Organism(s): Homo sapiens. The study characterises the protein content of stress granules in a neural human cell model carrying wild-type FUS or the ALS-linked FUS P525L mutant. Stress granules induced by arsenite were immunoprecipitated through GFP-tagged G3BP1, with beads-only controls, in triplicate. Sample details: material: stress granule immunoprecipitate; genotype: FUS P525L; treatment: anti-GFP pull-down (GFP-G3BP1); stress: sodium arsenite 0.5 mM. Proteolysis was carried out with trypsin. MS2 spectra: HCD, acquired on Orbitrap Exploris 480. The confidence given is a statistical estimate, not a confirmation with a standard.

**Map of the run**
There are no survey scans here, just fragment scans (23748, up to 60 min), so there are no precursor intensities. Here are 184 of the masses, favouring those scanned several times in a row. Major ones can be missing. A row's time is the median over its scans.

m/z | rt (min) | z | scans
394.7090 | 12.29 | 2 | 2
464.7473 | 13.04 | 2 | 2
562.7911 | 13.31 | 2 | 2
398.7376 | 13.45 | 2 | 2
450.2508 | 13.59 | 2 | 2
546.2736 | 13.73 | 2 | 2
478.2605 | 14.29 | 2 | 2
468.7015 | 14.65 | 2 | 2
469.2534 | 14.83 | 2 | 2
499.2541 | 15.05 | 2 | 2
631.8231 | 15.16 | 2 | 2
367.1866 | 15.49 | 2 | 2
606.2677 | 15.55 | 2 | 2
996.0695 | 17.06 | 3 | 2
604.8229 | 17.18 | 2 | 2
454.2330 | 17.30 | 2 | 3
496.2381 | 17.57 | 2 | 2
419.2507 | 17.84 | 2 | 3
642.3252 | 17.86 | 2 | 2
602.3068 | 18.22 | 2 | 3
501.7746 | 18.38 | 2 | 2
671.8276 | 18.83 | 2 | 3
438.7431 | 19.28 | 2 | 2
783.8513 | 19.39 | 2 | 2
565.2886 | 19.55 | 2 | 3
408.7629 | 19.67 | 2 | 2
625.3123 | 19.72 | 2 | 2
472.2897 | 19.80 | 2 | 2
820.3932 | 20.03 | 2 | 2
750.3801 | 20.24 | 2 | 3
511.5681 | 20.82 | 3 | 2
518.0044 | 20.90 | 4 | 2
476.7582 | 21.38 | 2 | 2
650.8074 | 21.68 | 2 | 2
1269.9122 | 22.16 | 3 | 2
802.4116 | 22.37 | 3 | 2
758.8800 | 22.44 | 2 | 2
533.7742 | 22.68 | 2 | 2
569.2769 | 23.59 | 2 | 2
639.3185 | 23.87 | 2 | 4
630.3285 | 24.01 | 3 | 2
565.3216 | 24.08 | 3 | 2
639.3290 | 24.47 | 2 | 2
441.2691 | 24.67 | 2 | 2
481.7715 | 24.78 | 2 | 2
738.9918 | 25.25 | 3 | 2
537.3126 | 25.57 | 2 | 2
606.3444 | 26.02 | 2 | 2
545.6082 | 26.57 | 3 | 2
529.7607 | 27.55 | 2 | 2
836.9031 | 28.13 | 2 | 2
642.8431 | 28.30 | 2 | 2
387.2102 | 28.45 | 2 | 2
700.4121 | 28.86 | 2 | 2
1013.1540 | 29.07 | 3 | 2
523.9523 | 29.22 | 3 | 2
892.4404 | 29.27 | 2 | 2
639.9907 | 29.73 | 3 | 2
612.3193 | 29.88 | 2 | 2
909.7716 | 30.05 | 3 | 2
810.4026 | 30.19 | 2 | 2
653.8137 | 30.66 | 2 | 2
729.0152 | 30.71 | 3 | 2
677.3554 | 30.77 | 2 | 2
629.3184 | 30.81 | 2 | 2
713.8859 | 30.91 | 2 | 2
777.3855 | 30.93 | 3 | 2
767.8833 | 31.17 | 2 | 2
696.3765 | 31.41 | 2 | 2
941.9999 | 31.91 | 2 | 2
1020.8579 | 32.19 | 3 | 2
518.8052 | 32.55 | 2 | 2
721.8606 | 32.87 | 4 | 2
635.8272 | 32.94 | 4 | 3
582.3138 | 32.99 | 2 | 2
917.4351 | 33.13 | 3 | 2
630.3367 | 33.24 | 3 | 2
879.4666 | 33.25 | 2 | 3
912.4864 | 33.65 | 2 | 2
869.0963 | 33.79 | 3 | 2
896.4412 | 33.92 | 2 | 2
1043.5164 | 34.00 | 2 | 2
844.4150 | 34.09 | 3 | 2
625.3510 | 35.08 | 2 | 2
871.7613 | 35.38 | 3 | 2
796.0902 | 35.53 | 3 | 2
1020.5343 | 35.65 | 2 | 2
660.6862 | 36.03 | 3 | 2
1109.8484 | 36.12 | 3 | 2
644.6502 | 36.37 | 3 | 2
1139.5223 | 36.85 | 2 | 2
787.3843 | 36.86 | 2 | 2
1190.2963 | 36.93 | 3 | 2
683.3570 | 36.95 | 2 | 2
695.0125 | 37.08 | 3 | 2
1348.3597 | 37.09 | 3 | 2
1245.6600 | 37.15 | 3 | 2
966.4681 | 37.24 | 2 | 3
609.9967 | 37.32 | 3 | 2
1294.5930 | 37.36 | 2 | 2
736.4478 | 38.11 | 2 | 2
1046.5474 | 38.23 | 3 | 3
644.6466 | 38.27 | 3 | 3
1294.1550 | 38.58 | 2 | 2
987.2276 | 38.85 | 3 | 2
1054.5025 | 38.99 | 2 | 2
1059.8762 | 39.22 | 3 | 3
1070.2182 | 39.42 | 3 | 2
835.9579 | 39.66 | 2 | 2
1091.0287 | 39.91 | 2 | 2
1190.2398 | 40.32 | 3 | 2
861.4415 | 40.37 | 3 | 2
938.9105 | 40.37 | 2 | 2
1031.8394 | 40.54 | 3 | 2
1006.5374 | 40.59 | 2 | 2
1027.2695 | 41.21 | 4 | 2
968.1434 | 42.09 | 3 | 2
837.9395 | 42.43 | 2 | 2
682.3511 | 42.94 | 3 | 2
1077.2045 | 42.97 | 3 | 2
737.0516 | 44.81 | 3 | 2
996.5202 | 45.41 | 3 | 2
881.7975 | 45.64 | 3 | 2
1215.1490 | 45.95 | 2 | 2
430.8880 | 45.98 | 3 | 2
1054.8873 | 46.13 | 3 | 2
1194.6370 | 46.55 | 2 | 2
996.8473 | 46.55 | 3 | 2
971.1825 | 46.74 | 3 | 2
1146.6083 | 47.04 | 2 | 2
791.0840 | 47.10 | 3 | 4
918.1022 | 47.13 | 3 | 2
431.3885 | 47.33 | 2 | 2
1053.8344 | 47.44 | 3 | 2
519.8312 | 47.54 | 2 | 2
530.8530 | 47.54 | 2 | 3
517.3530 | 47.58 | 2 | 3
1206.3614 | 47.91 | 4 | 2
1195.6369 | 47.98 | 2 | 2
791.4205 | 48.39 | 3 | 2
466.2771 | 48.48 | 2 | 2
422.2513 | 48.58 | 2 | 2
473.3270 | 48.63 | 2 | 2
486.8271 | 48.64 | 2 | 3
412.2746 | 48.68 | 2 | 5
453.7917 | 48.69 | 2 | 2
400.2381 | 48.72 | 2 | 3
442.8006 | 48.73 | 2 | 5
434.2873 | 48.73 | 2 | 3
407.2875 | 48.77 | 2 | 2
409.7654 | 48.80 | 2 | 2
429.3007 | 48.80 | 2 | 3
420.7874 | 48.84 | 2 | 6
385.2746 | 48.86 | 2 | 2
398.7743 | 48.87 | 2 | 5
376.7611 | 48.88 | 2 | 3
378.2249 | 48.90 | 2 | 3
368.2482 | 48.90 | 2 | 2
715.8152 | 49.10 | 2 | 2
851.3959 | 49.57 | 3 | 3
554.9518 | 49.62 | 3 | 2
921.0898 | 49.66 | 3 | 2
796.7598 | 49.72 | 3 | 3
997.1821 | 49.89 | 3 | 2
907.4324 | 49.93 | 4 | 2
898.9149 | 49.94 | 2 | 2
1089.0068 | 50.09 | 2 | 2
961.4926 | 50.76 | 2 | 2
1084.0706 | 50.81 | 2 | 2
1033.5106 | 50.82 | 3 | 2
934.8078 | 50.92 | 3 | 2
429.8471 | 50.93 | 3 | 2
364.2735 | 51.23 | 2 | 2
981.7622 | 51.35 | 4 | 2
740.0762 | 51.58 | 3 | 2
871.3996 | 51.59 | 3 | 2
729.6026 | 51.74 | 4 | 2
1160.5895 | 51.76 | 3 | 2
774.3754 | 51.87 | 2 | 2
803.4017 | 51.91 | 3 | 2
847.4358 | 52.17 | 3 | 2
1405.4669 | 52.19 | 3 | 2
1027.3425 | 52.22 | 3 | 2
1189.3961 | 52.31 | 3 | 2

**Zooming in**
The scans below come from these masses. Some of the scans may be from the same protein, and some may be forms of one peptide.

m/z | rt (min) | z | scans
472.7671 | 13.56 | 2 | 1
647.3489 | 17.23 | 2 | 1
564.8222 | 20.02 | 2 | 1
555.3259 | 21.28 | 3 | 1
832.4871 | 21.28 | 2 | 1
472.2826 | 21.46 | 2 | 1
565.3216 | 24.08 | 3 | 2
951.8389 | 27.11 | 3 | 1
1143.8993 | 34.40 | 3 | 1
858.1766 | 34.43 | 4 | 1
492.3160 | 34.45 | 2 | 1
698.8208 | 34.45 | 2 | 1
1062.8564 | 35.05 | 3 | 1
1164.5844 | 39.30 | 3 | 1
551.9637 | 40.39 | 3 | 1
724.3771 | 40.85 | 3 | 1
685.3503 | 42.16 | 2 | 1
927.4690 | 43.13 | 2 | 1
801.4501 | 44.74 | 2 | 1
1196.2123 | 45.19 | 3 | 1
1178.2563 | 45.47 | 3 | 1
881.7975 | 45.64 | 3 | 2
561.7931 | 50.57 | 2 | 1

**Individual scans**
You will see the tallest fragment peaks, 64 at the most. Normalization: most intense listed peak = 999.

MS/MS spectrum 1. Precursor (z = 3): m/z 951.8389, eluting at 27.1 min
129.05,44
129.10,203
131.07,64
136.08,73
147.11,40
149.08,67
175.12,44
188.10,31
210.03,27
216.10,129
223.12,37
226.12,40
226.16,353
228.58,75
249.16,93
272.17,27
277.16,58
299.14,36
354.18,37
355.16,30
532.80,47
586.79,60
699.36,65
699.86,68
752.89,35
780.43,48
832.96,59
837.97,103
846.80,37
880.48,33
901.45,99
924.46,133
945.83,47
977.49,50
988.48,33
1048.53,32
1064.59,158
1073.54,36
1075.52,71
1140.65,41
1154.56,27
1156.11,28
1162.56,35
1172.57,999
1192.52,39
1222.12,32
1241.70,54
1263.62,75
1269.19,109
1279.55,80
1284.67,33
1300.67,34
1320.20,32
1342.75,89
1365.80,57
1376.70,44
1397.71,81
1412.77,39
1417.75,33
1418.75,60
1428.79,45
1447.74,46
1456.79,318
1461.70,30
Top candidate: NTTPLPRPPPGLTNPKPSSPWSSTAPR (99%)
Source protein: Trinucleotide repeat-containing gene 6B protein (TNRC6B, Q9UPQ9)
Marked peaks: 175.12 -> y1, 272.17 -> y2, 901.45 -> y8, 988.48 -> y9, 1075.52 -> y10, 1172.57 -> y11, 586.79 -> y11²⁺, 1300.67 -> y12, 1397.71 -> y13, 699.36 -> y13²⁺, 1269.19 -> y24²⁺, 216.10 -> b2, 780.43 -> b7, 1241.70 -> b12, 1342.75 -> b13, 1456.79 -> b14, 1154.56 -> y11-H2O, 299.14 -> b3-H2O, 832.96 -> b16-NH3²⁺, 188.10 -> a2, 1428.79 -> a14, 945.83 -> p-H2O³⁺, 226.16 -> PK internal, 699.86 -> y13²⁺ M+1

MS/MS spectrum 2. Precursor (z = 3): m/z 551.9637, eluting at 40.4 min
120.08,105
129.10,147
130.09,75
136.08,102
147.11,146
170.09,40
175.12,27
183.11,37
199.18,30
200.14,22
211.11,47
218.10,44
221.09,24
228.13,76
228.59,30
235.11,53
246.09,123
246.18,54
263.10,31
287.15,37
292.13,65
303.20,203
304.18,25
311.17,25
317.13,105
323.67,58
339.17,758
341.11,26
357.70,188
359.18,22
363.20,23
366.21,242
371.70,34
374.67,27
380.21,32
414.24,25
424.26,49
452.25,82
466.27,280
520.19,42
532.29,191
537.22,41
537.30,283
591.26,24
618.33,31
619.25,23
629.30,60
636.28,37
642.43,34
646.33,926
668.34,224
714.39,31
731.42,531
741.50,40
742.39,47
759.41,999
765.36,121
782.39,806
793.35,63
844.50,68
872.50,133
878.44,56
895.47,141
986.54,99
Top candidate: FRLDNLLNMAYGVK (99%)
Source protein: ELAV-like protein 3 (ELAVL3, Q14576) (or a close relative)
Marked peaks: 147.11 -> y1, 246.18 -> y2, 303.20 -> y3, 466.27 -> y4, 537.30 -> y5, 668.34 -> y6, 782.39 -> y7, 895.47 -> y8, 304.18 -> b2, 532.29 -> b4, 646.33 -> b5, 323.67 -> b5²⁺, 759.41 -> b6, 380.21 -> b6²⁺, 872.50 -> b7, 986.54 -> b8, 129.10 -> y1-H2O, 130.09 -> y1-NH3, 765.36 -> y7-NH3, 878.44 -> y8-NH3, 287.15 -> b2-NH3, 629.30 -> b5-NH3, 742.39 -> b6-NH3, 371.70 -> b6-NH3²⁺, 618.33 -> a5, 731.42 -> a6, 844.50 -> a7, 200.14 -> NL-CO internal, 218.10 -> NM-CO internal, 221.09 -> YG internal, 228.13 -> NL internal, 235.11 -> AY internal, 246.09 -> NM internal, 292.13 -> AYG internal, 317.13 -> NMA internal, 359.18 -> LNM internal, 120.08 -> imm(F), 136.08 -> imm(Y)

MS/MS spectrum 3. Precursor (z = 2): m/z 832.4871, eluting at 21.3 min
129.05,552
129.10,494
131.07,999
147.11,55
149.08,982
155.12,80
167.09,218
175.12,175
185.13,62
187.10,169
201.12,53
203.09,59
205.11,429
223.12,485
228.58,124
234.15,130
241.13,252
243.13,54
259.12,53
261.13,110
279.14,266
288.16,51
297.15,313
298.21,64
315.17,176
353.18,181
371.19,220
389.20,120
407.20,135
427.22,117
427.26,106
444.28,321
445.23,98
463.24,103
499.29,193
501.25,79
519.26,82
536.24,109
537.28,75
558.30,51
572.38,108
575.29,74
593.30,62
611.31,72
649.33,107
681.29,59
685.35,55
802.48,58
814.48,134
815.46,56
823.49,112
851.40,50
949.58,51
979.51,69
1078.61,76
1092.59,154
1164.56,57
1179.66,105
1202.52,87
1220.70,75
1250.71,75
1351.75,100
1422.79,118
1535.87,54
Top candidate: KLATATETYIKPISK (99%)
Source protein: Unconventional myosin-Va (MYO5A, Q9Y4I1)
Marked peaks: 147.11 -> y1, 234.15 -> y2, 444.28 -> y4, 572.38 -> y5, 949.58 -> y8, 1078.61 -> y9, 1179.66 -> y10, 1250.71 -> y11, 1351.75 -> y12, 1422.79 -> y13, 1535.87 -> y14, 979.51 -> b9, 1092.59 -> b10, 1220.70 -> b11, 129.10 -> y1-H2O, 427.26 -> y4-NH3, 823.49 -> p-H2O²⁺

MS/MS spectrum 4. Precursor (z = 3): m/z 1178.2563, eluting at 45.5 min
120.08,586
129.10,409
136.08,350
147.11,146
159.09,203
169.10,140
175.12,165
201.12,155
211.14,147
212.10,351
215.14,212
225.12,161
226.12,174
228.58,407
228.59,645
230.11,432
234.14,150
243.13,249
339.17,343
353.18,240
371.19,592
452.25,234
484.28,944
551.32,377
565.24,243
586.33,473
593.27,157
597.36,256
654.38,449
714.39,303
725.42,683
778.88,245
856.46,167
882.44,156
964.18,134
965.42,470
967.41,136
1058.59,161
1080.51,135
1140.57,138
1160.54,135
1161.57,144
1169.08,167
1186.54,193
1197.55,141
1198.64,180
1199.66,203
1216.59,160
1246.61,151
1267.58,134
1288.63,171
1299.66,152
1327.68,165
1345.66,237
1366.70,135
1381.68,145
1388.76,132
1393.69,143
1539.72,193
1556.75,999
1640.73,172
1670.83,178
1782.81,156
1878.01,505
Top candidate: [Acetyl]-VTQILGAMESQVGGGPAGPALPNGPLLGTNGATDDSK (90%)
Source protein: ELAV-like protein 3 (ELAVL3, Q14576)
Marked peaks: 147.11 -> y1, 234.14 -> y2, 565.24 -> y5, 965.42 -> y10, 1288.63 -> y13, 1345.66 -> y14, 1556.75 -> y16, 778.88 -> y16²⁺, 243.13 -> b2, 371.19 -> b3, 484.28 -> b4, 597.36 -> b5, 654.38 -> b6, 725.42 -> b7, 856.46 -> b8, 1299.66 -> b12, 129.10 -> y1-H2O, 1539.72 -> y16-NH3, 225.12 -> b2-H2O, 353.18 -> b3-H2O, 215.14 -> a2, 169.10 -> PA internal, 211.14 -> LP internal, 212.10 -> PN internal, 226.12 -> GPA internal, 230.11 -> TQ internal

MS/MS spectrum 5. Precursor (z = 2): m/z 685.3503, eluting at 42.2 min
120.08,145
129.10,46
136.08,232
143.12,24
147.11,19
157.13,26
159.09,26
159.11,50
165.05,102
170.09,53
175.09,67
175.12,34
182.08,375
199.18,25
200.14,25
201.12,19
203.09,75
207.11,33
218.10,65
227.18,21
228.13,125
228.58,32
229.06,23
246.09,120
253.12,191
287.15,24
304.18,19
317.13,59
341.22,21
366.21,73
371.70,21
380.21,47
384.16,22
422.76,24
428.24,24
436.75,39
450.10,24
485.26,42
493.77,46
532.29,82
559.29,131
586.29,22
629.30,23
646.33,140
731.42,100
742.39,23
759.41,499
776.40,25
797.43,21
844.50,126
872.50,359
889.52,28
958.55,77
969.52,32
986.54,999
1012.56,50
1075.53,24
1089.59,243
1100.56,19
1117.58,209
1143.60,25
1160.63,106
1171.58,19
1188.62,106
Relative to scan 2, the neutral mass is about 284.18 Da lighter. The peaks in common include that scan's b2, b4, b5, b6, b6²⁺, b7 and b8. Shifted by that mass: scan 2's y4 to 182.08 (y1 here), y5 to 253.12 (y2 here), y6 to 384.16 (y3 here).
Top candidate: FRLDNLLNMAY (99%)
Source protein: ELAV-like protein 3 (ELAVL3, Q14576) (or a close relative)
Marked peaks: 182.08 -> y1, 253.12 -> y2, 384.16 -> y3, 304.18 -> b2, 532.29 -> b4, 646.33 -> b5, 759.41 -> b6, 380.21 -> b6²⁺, 872.50 -> b7, 436.75 -> b7²⁺, 986.54 -> b8, 493.77 -> b8²⁺, 1117.58 -> b9, 559.29 -> b9²⁺, 1188.62 -> b10, 287.15 -> b2-NH3, 629.30 -> b5-NH3, 742.39 -> b6-NH3, 371.70 -> b6-NH3²⁺, 428.24 -> b7-NH3²⁺, 969.52 -> b8-NH3, 485.26 -> b8-NH3²⁺, 1100.56 -> b9-NH3, 1171.58 -> b10-NH3, 731.42 -> a6, 844.50 -> a7, 958.55 -> a8, 1089.59 -> a9, 1160.63 -> a10, 175.09 -> MA-CO internal, 199.18 -> LL-CO internal, 200.14 -> NL-CO internal, 203.09 -> MA internal, 218.10 -> NM-CO internal, 227.18 -> LL internal, 228.13 -> NL internal, 246.09 -> NM internal, 317.13 -> NMA internal, 341.22 -> NLL internal, 120.08 -> imm(F), 136.08 -> imm(Y)

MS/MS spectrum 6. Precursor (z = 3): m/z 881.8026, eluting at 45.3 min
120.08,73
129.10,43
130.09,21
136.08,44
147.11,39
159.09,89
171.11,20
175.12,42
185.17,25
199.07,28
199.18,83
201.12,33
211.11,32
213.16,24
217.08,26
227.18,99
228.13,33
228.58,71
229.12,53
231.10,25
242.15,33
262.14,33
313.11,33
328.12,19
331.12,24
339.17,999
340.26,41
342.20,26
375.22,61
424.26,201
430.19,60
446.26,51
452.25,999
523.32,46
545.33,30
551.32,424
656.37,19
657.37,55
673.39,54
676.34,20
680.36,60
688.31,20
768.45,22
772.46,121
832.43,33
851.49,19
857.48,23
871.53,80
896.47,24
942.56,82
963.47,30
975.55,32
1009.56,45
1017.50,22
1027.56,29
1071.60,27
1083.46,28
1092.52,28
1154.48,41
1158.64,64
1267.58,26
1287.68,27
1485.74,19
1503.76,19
Top candidate: ILLLDEATSALDTESEAVVQVALDK (99%)
Source protein: ATP-dependent translocase ABCB1 (ABCB1, P08183)
Marked peaks: 147.11 -> y1, 262.14 -> y2, 375.22 -> y3, 446.26 -> y4, 545.33 -> y5, 673.39 -> y6, 772.46 -> y7, 871.53 -> y8, 942.56 -> y9, 1071.60 -> y10, 1158.64 -> y11, 1287.68 -> y12, 1503.76 -> y14, 227.18 -> b2, 340.26 -> b3, 768.45 -> b7, 1027.56 -> b10, 129.10 -> y1-H2O, 130.09 -> y1-NH3, 851.49 -> b8-H2O, 1009.56 -> b10-H2O, 199.18 -> a2, 342.20 -> LLD internal

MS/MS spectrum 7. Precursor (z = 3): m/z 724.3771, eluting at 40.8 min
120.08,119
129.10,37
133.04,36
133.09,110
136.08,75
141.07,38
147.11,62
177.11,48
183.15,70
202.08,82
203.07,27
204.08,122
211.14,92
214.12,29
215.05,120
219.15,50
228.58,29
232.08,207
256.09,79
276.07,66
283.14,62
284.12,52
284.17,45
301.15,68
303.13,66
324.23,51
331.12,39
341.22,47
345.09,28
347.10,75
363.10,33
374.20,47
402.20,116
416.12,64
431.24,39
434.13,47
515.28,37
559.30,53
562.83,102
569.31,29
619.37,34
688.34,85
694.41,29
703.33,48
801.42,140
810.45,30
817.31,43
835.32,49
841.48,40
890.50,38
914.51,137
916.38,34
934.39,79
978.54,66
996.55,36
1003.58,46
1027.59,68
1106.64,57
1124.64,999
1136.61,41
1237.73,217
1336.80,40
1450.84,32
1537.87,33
Top candidate: AC[Carbamidomethyl]DSVTSNVLPLLLEQFHK (99%)
Source protein: MMS19 nucleotide excision repair protein homolog (MMS19, Q96T76)
Marked peaks: 147.11 -> y1, 284.17 -> y2, 431.24 -> y3, 559.30 -> y4, 688.34 -> y5, 801.42 -> y6, 914.51 -> y7, 1027.59 -> y8, 1124.64 -> y9, 562.83 -> y9²⁺, 1237.73 -> y10, 619.37 -> y10²⁺, 1336.80 -> y11, 1450.84 -> y12, 1537.87 -> y13, 232.08 -> b2, 347.10 -> b3, 434.13 -> b4, 835.32 -> b8, 934.39 -> b9, 129.10 -> y1-H2O, 1106.64 -> y9-H2O, 416.12 -> b4-H2O, 817.31 -> b8-H2O, 916.38 -> b9-H2O, 204.08 -> a2, 183.15 -> LP-CO internal, 202.08 -> SN internal, 203.07 -> DS internal, 211.14 -> LP internal, 214.12 -> NV internal, 276.07 -> C[Carbamidomethyl]D internal, 301.15 -> SNV internal, 303.13 -> TSN internal, 324.23 -> LPL internal, 345.09 -> C[Carbamidomethyl]DS-H2O internal, 363.10 -> C[Carbamidomethyl]DS internal, 402.20 -> VTSN internal, 694.41 -> PLLLEQ internal, 120.08 -> imm(F), 133.04 -> imm(C(cam))

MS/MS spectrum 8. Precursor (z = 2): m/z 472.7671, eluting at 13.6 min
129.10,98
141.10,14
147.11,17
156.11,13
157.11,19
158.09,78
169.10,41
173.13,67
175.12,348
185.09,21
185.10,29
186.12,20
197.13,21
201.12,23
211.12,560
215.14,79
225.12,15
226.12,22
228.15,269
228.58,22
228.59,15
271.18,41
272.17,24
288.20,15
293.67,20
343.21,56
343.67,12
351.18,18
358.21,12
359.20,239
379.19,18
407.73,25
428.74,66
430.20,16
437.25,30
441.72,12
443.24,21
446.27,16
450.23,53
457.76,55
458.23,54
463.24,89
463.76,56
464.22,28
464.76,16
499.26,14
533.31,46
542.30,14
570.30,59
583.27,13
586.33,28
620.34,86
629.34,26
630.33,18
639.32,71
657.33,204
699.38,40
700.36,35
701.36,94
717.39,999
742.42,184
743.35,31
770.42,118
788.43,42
Top candidate: ARPSSASIR (99%)
Source protein: ELAV-like protein 3 (ELAVL3, Q14576) (or a close relative)
Marked peaks: 175.12 -> y1, 288.20 -> y2, 446.27 -> y4, 533.31 -> y5, 620.34 -> y6, 717.39 -> y7, 359.20 -> y7²⁺, 437.25 -> y8²⁺, 228.15 -> b2, 499.26 -> b5, 570.30 -> b6, 657.33 -> b7, 770.42 -> b8, 157.11 -> y1-H2O, 158.09 -> y1-NH3, 271.18 -> y2-NH3, 358.21 -> y3-NH3, 699.38 -> y7-H2O, 700.36 -> y7-NH3, 428.74 -> y8-NH3²⁺, 211.12 -> b2-NH3, 639.32 -> b7-H2O, 542.30 -> a6, 629.34 -> a7, 742.42 -> a8, 463.76 -> p-H2O²⁺, 173.13 -> SI-CO internal, 185.09 -> PS internal, 201.12 -> SI internal, 430.20 -> PSSAS internal

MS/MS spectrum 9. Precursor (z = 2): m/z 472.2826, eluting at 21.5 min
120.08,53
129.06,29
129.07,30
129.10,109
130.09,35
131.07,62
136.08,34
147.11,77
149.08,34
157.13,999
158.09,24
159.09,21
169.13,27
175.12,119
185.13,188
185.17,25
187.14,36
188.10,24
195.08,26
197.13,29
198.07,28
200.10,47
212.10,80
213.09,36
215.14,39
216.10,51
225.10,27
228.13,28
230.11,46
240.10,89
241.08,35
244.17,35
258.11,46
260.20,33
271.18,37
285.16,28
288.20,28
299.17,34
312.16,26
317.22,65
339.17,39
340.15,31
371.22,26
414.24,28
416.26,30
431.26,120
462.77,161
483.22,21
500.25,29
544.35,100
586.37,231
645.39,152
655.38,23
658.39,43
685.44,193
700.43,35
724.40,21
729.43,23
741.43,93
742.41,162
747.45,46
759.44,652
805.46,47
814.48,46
Top candidate: AINTLNGLK (99%)
Source protein: ELAV-like protein 3 (ELAVL3, Q14576)
Marked peaks: 147.11 -> y1, 260.20 -> y2, 317.22 -> y3, 431.26 -> y4, 544.35 -> y5, 645.39 -> y6, 759.44 -> y7, 185.13 -> b2, 299.17 -> b3, 129.10 -> y1-H2O, 130.09 -> y1-NH3, 414.24 -> y4-NH3, 741.43 -> y7-H2O, 742.41 -> y7-NH3, 371.22 -> y7-H2O²⁺, 157.13 -> a2, 271.18 -> a3, 187.14 -> TL-CO internal, 188.10 -> NT-CO internal, 197.13 -> TL-H2O internal, 215.14 -> TL internal, 216.10 -> NT internal, 228.13 -> IN internal, 285.16 -> LNG internal

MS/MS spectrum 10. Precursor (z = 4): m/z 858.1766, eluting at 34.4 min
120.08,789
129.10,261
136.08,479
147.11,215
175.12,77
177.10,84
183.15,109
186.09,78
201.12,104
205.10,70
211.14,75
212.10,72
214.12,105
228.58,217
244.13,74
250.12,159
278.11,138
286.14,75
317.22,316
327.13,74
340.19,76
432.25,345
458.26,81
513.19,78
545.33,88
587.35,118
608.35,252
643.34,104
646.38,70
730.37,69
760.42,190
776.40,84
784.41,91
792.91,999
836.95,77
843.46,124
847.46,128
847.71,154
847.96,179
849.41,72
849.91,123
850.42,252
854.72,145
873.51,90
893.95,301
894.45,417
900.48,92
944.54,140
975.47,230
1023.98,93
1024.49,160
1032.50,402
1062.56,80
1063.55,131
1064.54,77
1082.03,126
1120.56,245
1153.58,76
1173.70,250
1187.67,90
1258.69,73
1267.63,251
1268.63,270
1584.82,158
Top candidate: DKITGQSLGYGFVNYSDPNDADKAINTLN[Deamidated]GLK (99%)
Source protein: ELAV-like protein 3 (ELAVL3, Q14576)
Marked peaks: 147.11 -> y1, 317.22 -> y3, 432.25 -> y4, 545.33 -> y5, 646.38 -> y6, 760.42 -> y7, 873.51 -> y8, 944.54 -> y9, 1187.67 -> y11, 1258.69 -> y12, 1584.82 -> y15, 792.91 -> y15²⁺, 850.42 -> y16²⁺, 893.95 -> y17²⁺, 975.47 -> y18²⁺, 1032.50 -> y19²⁺, 1082.03 -> y20²⁺, 244.13 -> b2, 458.26 -> b4, 643.34 -> b6, 730.37 -> b7, 843.46 -> b8, 900.48 -> b9, 1063.55 -> b10, 1120.56 -> b11, 1267.63 -> b12, 129.10 -> y1-H2O, 784.41 -> y15-NH3²⁺, 1023.98 -> y19-NH3²⁺, 340.19 -> b3-NH3, 177.10 -> GF-CO internal, 186.09 -> GQ internal, 201.12 -> SL internal, 205.10 -> GF internal, 212.10 -> PN internal, 214.12 -> VN internal, 250.12 -> NY-CO internal, 278.11 -> NY internal, 286.14 -> LN[Deamidated]G internal, 327.13 -> DPN internal, 513.19 -> PNDAD internal, 120.08 -> imm(F), 136.08 -> imm(Y), 894.45 -> y17²⁺ M+1, 1024.49 -> y19-NH3²⁺ M+1, 1268.63 -> b12 M+1

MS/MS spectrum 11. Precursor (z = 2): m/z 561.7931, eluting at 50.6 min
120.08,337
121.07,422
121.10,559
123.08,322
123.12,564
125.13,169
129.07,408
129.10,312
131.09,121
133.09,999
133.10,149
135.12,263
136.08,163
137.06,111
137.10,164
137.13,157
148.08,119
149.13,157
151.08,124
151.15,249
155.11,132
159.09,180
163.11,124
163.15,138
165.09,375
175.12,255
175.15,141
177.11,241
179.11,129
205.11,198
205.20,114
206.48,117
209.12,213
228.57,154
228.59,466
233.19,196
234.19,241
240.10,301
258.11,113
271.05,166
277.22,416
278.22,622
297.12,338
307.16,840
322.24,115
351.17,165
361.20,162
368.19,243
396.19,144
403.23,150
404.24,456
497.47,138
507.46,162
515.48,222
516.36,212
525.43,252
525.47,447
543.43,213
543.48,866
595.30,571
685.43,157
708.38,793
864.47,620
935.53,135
Top candidate: no peptide assigned

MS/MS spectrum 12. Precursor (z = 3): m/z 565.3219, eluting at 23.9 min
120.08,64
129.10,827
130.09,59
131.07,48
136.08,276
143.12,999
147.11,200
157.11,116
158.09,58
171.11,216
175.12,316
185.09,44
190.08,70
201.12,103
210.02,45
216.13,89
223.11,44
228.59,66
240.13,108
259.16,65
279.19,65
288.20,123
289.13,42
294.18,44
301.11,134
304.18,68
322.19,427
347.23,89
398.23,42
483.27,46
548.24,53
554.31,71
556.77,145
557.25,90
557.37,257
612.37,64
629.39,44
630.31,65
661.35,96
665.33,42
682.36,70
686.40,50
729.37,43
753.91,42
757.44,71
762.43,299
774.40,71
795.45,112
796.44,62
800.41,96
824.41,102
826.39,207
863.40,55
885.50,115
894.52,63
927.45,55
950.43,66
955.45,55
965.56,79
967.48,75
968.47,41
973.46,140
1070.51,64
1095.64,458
Top candidate: GLN[Deamidated]GQKPLGAAEPITVK (98%)
Source protein: ELAV-like protein 3 (ELAVL3, Q14576)
Marked peaks: 147.11 -> y1, 347.23 -> y3, 557.37 -> y5, 279.19 -> y5²⁺, 686.40 -> y6, 757.44 -> y7, 885.50 -> y9, 1095.64 -> y11, 612.37 -> y12²⁺, 762.43 -> y15²⁺, 171.11 -> b2, 129.10 -> y1-H2O, 130.09 -> y1-NH3, 753.91 -> y15-NH3²⁺, 143.12 -> a2, 301.11 -> N[Deamidated]GQ internal

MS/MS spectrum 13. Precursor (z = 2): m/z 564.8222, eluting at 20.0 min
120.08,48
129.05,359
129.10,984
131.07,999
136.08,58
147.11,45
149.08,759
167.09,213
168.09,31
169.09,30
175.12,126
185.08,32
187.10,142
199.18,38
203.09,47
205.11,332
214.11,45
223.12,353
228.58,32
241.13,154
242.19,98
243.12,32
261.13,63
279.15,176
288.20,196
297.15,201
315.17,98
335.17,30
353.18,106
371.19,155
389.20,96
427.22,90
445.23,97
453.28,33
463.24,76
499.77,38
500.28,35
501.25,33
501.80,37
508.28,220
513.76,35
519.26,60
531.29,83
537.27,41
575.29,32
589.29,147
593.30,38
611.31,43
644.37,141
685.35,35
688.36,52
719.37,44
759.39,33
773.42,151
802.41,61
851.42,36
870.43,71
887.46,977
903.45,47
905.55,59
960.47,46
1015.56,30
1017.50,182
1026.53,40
Top candidate: LKNELNELR (99%)
Source protein: Unconventional myosin-Va (MYO5A, Q9Y4I1)
Marked peaks: 175.12 -> y1, 288.20 -> y2, 531.29 -> y4, 644.37 -> y5, 773.42 -> y6, 887.46 -> y7, 1015.56 -> y8, 508.28 -> y8²⁺, 242.19 -> b2, 870.43 -> y7-NH3, 499.77 -> y8-NH3²⁺

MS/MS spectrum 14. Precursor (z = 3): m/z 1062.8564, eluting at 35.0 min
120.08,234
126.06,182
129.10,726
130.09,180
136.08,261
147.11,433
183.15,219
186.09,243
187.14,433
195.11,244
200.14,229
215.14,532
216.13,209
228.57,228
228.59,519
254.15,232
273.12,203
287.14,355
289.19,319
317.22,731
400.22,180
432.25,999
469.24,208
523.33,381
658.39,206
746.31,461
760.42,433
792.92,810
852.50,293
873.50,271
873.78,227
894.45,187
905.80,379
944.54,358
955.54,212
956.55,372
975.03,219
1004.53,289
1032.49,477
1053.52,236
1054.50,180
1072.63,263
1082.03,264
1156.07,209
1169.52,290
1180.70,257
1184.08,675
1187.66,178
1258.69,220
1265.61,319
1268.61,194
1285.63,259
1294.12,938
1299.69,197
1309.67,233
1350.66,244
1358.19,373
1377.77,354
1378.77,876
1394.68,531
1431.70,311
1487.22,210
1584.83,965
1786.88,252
Compared with scan 10, this peptide measures about 243.13 Da lighter. The peaks in common include scan 10's y8, y9, y11, y12, y15, y15²⁺, y19²⁺ and y20²⁺. Shifted by that mass: that scan's b6 to 400.22 (b4 here).
Top candidate: ITGQSLGYGFVNYSDPNDADKAINTLN[Deamidated]GLK (99%)
Source protein: ELAV-like protein 3 (ELAVL3, Q14576)
Marked peaks: 147.11 -> y1, 317.22 -> y3, 432.25 -> y4, 760.42 -> y7, 873.50 -> y8, 944.54 -> y9, 1072.63 -> y10, 1187.66 -> y11, 1258.69 -> y12, 1584.83 -> y15, 792.92 -> y15²⁺, 1786.88 -> y17, 1032.49 -> y19²⁺, 1082.03 -> y20²⁺, 1184.08 -> y22²⁺, 1265.61 -> y23²⁺, 1294.12 -> y24²⁺, 1350.66 -> y25²⁺, 215.14 -> b2, 400.22 -> b4, 129.10 -> y1-H2O, 130.09 -> y1-NH3, 254.15 -> b3-H2O, 469.24 -> b5-H2O, 187.14 -> a2, 186.09 -> GQ internal, 200.14 -> KA internal, 273.12 -> GQS internal, 287.14 -> TGQ internal, 120.08 -> imm(F), 136.08 -> imm(Y)

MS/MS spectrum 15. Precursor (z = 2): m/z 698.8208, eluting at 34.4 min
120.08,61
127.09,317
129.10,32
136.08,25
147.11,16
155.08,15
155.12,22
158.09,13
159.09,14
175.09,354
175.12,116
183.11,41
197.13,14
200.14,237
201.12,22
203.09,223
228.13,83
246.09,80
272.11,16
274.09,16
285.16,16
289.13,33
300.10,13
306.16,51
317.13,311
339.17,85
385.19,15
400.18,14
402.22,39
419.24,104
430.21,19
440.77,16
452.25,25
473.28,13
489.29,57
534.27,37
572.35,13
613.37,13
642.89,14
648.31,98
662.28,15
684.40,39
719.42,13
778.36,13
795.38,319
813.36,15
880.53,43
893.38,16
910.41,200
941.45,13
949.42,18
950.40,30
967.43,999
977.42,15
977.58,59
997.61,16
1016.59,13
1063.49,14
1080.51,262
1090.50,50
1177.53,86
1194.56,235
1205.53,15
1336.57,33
Top candidate: AMNLGDFNDIMR (99%)
Source protein: Trinucleotide repeat-containing gene 6B protein (TNRC6B, Q9UPQ9)
Marked peaks: 175.12 -> y1, 306.16 -> y2, 419.24 -> y3, 534.27 -> y4, 648.31 -> y5, 795.38 -> y6, 910.41 -> y7, 967.43 -> y8, 1080.51 -> y9, 1194.56 -> y10, 203.09 -> b2, 317.13 -> b3, 430.21 -> b4, 158.09 -> y1-NH3, 402.22 -> y3-NH3, 778.36 -> y6-NH3, 893.38 -> y7-NH3, 949.42 -> y8-H2O, 950.40 -> y8-NH3, 1063.49 -> y9-NH3, 1177.53 -> y10-NH3, 300.10 -> b3-NH3, 175.09 -> a2, 289.13 -> a3, 200.14 -> NL-CO internal, 228.13 -> NL internal, 246.09 -> MN internal, 285.16 -> NLG internal, 400.18 -> NLGD internal, 120.08 -> imm(F)
Probable second peptide in the scan: NHMDITTPPLPPVAPEVLR/3 at m/z 699.71, with 613.37 -> y5, 684.40 -> y6, 813.36 -> b7, 880.53 -> y8, 977.58 -> y9

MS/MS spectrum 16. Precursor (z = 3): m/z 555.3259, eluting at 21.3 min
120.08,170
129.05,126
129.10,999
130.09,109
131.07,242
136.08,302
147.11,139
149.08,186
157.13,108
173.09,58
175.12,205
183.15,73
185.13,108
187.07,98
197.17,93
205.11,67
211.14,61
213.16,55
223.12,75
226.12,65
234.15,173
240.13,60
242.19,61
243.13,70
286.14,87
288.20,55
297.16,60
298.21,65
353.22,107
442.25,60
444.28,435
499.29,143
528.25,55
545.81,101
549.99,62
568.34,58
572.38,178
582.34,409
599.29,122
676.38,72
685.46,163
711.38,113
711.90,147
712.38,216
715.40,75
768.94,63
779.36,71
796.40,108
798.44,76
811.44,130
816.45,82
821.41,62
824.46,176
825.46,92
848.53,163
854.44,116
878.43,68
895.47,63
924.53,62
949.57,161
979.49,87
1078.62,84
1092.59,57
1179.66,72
Same neutral mass as scan 3, in a different charge state and at about the same time. The peaks in common include scan 3's b10, y1, y2, y4, y5, y8, y9 and y10.
Top candidate: KLATATETYIKPISK (99%)
Source protein: Unconventional myosin-Va (MYO5A, Q9Y4I1)
Marked peaks: 147.11 -> y1, 234.15 -> y2, 444.28 -> y4, 572.38 -> y5, 685.46 -> y6, 848.53 -> y7, 949.57 -> y8, 1078.62 -> y9, 1179.66 -> y10, 676.38 -> y12²⁺, 711.90 -> y13²⁺, 242.19 -> b2, 715.40 -> b7, 816.45 -> b8, 1092.59 -> b10, 129.10 -> y1-H2O, 130.09 -> y1-NH3, 568.34 -> b6-H2O, 798.44 -> b8-H2O, 136.08 -> imm(Y)

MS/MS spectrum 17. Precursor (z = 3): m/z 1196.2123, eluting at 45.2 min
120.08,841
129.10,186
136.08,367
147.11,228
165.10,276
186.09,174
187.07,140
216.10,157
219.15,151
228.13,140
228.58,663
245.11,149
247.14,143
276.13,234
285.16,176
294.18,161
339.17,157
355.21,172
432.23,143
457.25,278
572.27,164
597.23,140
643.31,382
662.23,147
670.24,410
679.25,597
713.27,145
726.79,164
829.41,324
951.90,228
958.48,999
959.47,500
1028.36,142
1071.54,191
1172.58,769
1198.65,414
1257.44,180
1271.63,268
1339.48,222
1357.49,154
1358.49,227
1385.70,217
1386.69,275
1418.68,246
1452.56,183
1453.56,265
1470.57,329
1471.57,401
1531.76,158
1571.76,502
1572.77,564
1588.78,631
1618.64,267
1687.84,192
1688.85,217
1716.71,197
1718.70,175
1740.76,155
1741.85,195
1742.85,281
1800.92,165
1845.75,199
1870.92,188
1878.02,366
Top candidate: no reliable match
A peptide near this m/z would explain some peaks: HDSEQDNSDNNTIFVQGLGENVTIESVADYFK/3 at m/z 1195.88, with 147.11 -> y1, 294.18 -> y2, 457.25 -> y3, 572.27 -> y4, 597.23 -> b5, 643.31 -> y5, 829.41 -> y7, 1028.36 -> b9, 1071.54 -> y9, 1172.58 -> y10, 1357.49 -> b12, 1385.70 -> y12, 1470.57 -> b13, 1571.76 -> y14, 1716.71 -> b15

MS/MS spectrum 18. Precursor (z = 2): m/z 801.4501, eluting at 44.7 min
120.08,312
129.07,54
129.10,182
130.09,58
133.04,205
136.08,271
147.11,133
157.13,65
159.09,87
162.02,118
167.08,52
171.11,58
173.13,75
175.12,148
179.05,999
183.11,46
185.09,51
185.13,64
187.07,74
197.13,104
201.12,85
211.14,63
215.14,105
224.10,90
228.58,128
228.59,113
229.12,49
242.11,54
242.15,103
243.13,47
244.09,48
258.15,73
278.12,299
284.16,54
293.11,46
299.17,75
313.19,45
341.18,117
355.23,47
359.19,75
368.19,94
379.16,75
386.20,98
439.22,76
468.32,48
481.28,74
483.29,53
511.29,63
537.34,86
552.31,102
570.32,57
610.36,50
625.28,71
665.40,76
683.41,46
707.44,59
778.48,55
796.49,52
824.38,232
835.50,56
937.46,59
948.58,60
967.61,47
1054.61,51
Top candidate: GALGSIALLGLVGTTVC[Carbamidomethyl] (99%)
Source protein: Glutathione S-transferase 3, mitochondrial (MGST3, O14880)
Marked peaks: 179.05 -> y1, 278.12 -> y2, 379.16 -> y3, 129.07 -> b2, 242.15 -> b3, 299.17 -> b4, 386.20 -> b5, 570.32 -> b7, 683.41 -> b8, 796.49 -> b9, 368.19 -> b5-H2O, 481.28 -> b6-H2O, 552.31 -> b7-H2O, 665.40 -> b8-H2O, 778.48 -> b9-H2O, 835.50 -> b10-H2O, 948.58 -> b11-H2O, 258.15 -> LGS internal, 355.23 -> ALLG internal, 359.19 -> VGTT internal, 133.04 -> imm(C(cam))

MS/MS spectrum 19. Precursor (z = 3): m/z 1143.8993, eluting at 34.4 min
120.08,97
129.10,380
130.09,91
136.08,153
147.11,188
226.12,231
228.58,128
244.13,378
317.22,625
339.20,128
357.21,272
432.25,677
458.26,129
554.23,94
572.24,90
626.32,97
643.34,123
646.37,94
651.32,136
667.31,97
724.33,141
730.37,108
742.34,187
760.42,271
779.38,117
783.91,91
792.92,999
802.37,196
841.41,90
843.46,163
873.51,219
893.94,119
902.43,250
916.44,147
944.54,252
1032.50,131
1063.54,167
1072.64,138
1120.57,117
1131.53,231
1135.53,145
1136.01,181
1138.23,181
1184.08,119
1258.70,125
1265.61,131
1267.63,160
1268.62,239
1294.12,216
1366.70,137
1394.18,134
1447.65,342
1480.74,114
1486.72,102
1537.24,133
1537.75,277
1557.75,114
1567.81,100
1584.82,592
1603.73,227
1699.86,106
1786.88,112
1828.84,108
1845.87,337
The same neutral mass as scan 10, in a different charge state and at about the same time. The peaks in common include scan 10's y7, y8, y9, y12, y15, y15²⁺, y17²⁺ and y19²⁺.
Top candidate: DKITGQSLGYGFVNYSDPNDADKAINTLN[Deamidated]GLK (99%)
Source protein: ELAV-like protein 3 (ELAVL3, Q14576)
Marked peaks: 147.11 -> y1, 317.22 -> y3, 432.25 -> y4, 646.37 -> y6, 760.42 -> y7, 873.51 -> y8, 944.54 -> y9, 1072.64 -> y10, 1258.70 -> y12, 1584.82 -> y15, 792.92 -> y15²⁺, 1699.86 -> y16, 1786.88 -> y17, 893.94 -> y17²⁺, 1032.50 -> y19²⁺, 1184.08 -> y22²⁺, 1265.61 -> y23²⁺, 1294.12 -> y24²⁺, 1394.18 -> y26²⁺, 1486.72 -> y28²⁺, 1537.24 -> y29²⁺, 244.13 -> b2, 357.21 -> b3, 458.26 -> b4, 643.34 -> b6, 730.37 -> b7, 843.46 -> b8, 1063.54 -> b10, 1120.57 -> b11, 1267.63 -> b12, 1366.70 -> b13, 1480.74 -> b14, 1845.87 -> b17, 129.10 -> y1-H2O, 130.09 -> y1-NH3, 783.91 -> y15-H2O²⁺, 226.12 -> b2-H2O, 339.20 -> b3-H2O, 626.32 -> b6-NH3, 1828.84 -> b17-NH3, 1138.23 -> p-NH3³⁺, 120.08 -> imm(F), 136.08 -> imm(Y), 1537.75 -> y29²⁺ M+1

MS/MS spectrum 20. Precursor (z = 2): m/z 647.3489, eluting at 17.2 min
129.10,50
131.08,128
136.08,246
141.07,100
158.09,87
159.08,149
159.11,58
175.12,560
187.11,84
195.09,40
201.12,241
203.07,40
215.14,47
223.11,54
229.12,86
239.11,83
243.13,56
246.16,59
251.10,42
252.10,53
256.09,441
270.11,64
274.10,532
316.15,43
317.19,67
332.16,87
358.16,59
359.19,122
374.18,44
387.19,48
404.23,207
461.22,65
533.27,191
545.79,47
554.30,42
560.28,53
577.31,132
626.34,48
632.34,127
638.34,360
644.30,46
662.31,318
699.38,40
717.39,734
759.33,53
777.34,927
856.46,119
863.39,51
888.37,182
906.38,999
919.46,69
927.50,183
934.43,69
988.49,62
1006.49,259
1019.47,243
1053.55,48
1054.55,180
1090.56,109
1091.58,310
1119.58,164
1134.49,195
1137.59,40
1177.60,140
Against scan 8, this peptide measures about 349.16 Da heavier. Shared peaks include scan 8's y1, y7 and y7²⁺. Moved by the same mass: that scan's b2 to 577.31 (b5 here), b6 to 919.46 (b9 here), b7 to 1006.49 (b10 here), b8 to 1119.58 (b11 here).
Top candidate: VSYARPSSASIR (90%)
Source protein: ELAV-like protein 3 (ELAVL3, Q14576) (or a close relative)
Marked peaks: 175.12 -> y1, 717.39 -> y7, 359.19 -> y7²⁺, 554.30 -> y10²⁺, 187.11 -> b2, 577.31 -> b5, 919.46 -> b9, 1006.49 -> b10, 1119.58 -> b11, 560.28 -> b11²⁺, 158.09 -> y1-NH3, 699.38 -> y7-H2O, 856.46 -> y8-NH3, 927.50 -> y9-NH3, 1090.56 -> y10-NH3, 545.79 -> y10-NH3²⁺, 1177.60 -> y11-NH3, 332.16 -> b3-H2O, 988.49 -> b10-H2O, 159.11 -> a2, 1091.58 -> a11, 638.34 -> p-H2O²⁺, 136.08 -> imm(Y)
Probable second peptide in the scan: ASDLEDEESAAR/2 at m/z 646.78, with 159.08 -> b2, 246.16 -> y2, 274.10 -> b3, 317.19 -> y3, 387.19 -> b4, 404.23 -> y4, 533.27 -> y5, 662.31 -> y6, 777.34 -> y7, 906.38 -> y8, 1019.47 -> y9, 1134.49 -> y10

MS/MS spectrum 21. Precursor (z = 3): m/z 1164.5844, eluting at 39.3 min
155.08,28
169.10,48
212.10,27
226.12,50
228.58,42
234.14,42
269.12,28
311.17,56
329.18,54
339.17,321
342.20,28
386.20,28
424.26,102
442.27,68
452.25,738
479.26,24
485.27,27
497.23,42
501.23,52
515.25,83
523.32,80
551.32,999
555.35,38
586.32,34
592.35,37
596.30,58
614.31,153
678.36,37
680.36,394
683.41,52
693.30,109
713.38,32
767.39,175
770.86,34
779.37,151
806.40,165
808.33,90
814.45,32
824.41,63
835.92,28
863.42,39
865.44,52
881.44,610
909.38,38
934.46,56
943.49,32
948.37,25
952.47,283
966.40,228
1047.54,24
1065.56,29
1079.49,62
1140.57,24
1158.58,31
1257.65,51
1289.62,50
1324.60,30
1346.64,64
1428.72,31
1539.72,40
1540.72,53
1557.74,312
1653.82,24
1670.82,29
Top candidate: VTQILGAMESQVGGGPAGPALPNGPLLGTN[Deamidated]GATDDSK (99%)
Source protein: ELAV-like protein 3 (ELAVL3, Q14576)
Marked peaks: 234.14 -> y2, 693.30 -> y7, 808.33 -> y8, 909.38 -> y9, 966.40 -> y10, 1079.49 -> y11, 1289.62 -> y13, 1346.64 -> y14, 1557.74 -> y16, 779.37 -> y16²⁺, 1670.82 -> y17, 835.92 -> y17²⁺, 329.18 -> b3, 442.27 -> b4, 555.35 -> b5, 683.41 -> b7, 814.45 -> b8, 943.49 -> b9, 1158.58 -> b11, 1257.65 -> b12, 1428.72 -> b15, 1653.82 -> b18, 1539.72 -> y16-H2O, 1540.72 -> y16-NH3, 770.86 -> y16-NH3²⁺, 311.17 -> b3-H2O, 424.26 -> b4-H2O, 1140.57 -> b11-H2O, 212.10 -> GGP internal, 226.12 -> GPA internal, 269.12 -> PNG internal, 479.26 -> PNGPL internal, 592.35 -> PNGPLL internal

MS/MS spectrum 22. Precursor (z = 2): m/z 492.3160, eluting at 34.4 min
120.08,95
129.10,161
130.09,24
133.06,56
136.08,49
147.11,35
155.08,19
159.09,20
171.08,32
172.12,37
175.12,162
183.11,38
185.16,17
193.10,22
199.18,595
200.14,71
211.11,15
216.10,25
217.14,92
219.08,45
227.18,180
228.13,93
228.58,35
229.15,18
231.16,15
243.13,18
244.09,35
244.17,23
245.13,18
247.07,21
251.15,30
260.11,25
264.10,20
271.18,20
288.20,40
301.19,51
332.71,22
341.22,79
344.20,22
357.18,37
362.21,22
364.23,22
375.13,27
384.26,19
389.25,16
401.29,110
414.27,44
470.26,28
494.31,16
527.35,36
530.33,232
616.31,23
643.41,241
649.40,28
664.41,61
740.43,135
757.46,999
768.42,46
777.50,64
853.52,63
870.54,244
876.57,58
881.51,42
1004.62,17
Top candidate: LLNLELLR (99%)
Source protein: Migration and invasion-inhibitory protein (MIIP, Q5JXC2)
Marked peaks: 175.12 -> y1, 288.20 -> y2, 401.29 -> y3, 530.33 -> y4, 643.41 -> y5, 757.46 -> y6, 870.54 -> y7, 227.18 -> b2, 341.22 -> b3, 271.18 -> y2-NH3, 384.26 -> y3-NH3, 740.43 -> y6-NH3, 853.52 -> y7-NH3, 199.18 -> a2, 200.14 -> LN-CO internal, 228.13 -> LN internal, 243.13 -> LE internal, 357.18 -> NLE internal, 470.26 -> LNLE internal

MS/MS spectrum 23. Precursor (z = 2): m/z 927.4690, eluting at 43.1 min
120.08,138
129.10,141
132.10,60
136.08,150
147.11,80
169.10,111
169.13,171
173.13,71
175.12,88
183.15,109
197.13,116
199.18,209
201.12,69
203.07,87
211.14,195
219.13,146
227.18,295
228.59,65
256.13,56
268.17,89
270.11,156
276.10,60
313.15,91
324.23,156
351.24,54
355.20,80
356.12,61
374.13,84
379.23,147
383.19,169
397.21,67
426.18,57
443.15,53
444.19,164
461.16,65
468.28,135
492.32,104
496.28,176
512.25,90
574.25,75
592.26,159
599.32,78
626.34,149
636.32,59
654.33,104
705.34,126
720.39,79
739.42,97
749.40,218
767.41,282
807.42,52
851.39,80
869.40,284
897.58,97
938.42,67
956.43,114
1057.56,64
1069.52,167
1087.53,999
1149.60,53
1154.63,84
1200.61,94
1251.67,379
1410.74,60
Top candidate: MGSPAPLLPGDLLGGGSDSI (90%)
Source protein: Trinucleotide repeat-containing gene 6B protein (TNRC6B, Q9UPQ9)
Marked peaks: 132.10 -> y1, 219.13 -> y2, 592.26 -> y7, 705.34 -> y8, 1087.53 -> y12, 1200.61 -> y13, 1410.74 -> y15, 276.10 -> b3, 444.19 -> b5, 654.33 -> b7, 767.41 -> b8, 1149.60 -> b12, 201.12 -> y2-H2O, 574.25 -> y7-H2O, 1069.52 -> y12-H2O, 426.18 -> b5-H2O, 636.32 -> b7-H2O, 749.40 -> b8-H2O, 739.42 -> a8, 256.13 -> SPA internal, 268.17 -> LPG internal, 270.11 -> PGD internal, 313.15 -> GSPA internal, 324.23 -> PLL internal, 379.23 -> PAPL internal, 383.19 -> LPGD internal, 492.32 -> PAPLL internal, 496.28 -> PGDLL internal

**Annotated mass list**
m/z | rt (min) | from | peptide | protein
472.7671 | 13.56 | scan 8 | ARPSSASIR | ELAVL3 (or a close relative)
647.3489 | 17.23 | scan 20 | VSYARPSSASIR | ELAVL3 (or a close relative)
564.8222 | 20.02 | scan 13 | LKNELNELR | MYO5A
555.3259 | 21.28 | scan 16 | KLATATETYIKPISK | MYO5A
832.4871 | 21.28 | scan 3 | KLATATETYIKPISK | MYO5A
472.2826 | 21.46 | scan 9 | AINTLNGLK | ELAVL3
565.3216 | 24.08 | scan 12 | GLN[Deamidated]GQKPLGAAEPITVK | ELAVL3
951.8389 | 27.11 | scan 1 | NTTPLPRPPPGLTNPKPSSPWSSTAPR | TNRC6B
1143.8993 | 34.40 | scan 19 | DKITGQSLGYGFVNYSDPNDADKAINTLN[Deamidated]GLK | ELAVL3
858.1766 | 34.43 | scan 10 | DKITGQSLGYGFVNYSDPNDADKAINTLN[Deamidated]GLK | ELAVL3
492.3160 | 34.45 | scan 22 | LLNLELLR | MIIP
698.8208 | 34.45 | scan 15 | AMNLGDFNDIMR | TNRC6B
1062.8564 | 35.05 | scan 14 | ITGQSLGYGFVNYSDPNDADKAINTLN[Deamidated]GLK | ELAVL3
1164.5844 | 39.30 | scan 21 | VTQILGAMESQVGGGPAGPALPNGPLLGTN[Deamidated]GATDDSK | ELAVL3
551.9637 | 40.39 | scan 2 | FRLDNLLNMAYGVK | ELAVL3 (or a close relative)
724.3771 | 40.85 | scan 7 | AC[Carbamidomethyl]DSVTSNVLPLLLEQFHK | MMS19
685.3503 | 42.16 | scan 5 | FRLDNLLNMAY | ELAVL3 (or a close relative)
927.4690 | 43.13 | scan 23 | MGSPAPLLPGDLLGGGSDSI | TNRC6B
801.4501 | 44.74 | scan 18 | GALGSIALLGLVGTTVC[Carbamidomethyl] | MGST3
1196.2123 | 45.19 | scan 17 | unassigned | -
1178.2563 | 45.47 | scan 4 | [Acetyl]-VTQILGAMESQVGGGPAGPALPNGPLLGTNGATDDSK | ELAVL3
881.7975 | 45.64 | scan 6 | ILLLDEATSALDTESEAVVQVALDK | ABCB1
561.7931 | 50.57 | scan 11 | unassigned | -

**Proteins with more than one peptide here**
- Scans 1, 15 and 23: 3 peptides of Trinucleotide repeat-containing gene 6B protein (TNRC6B, Q9UPQ9). These scans cover residues 1101-1112, 1594-1620 and 1814-1833 of its 1833 residues.
- Scans 2, 4, 5, 8, 9, 10, 12, 14, 19, 20 and 21: 9 peptides of ELAV-like protein 3 (ELAVL3, Q14576). These scans cover residues 2-38, 73-104, 112-123, 185-201 and 237-250 of its 367 residues. 4 of the peptides could also come from a close relative.
- Scans 3, 13 and 16: 2 peptides of Unconventional myosin-Va (MYO5A, Q9Y4I1). These scans cover residues 379-393 and 1218-1226 of its 1855 residues.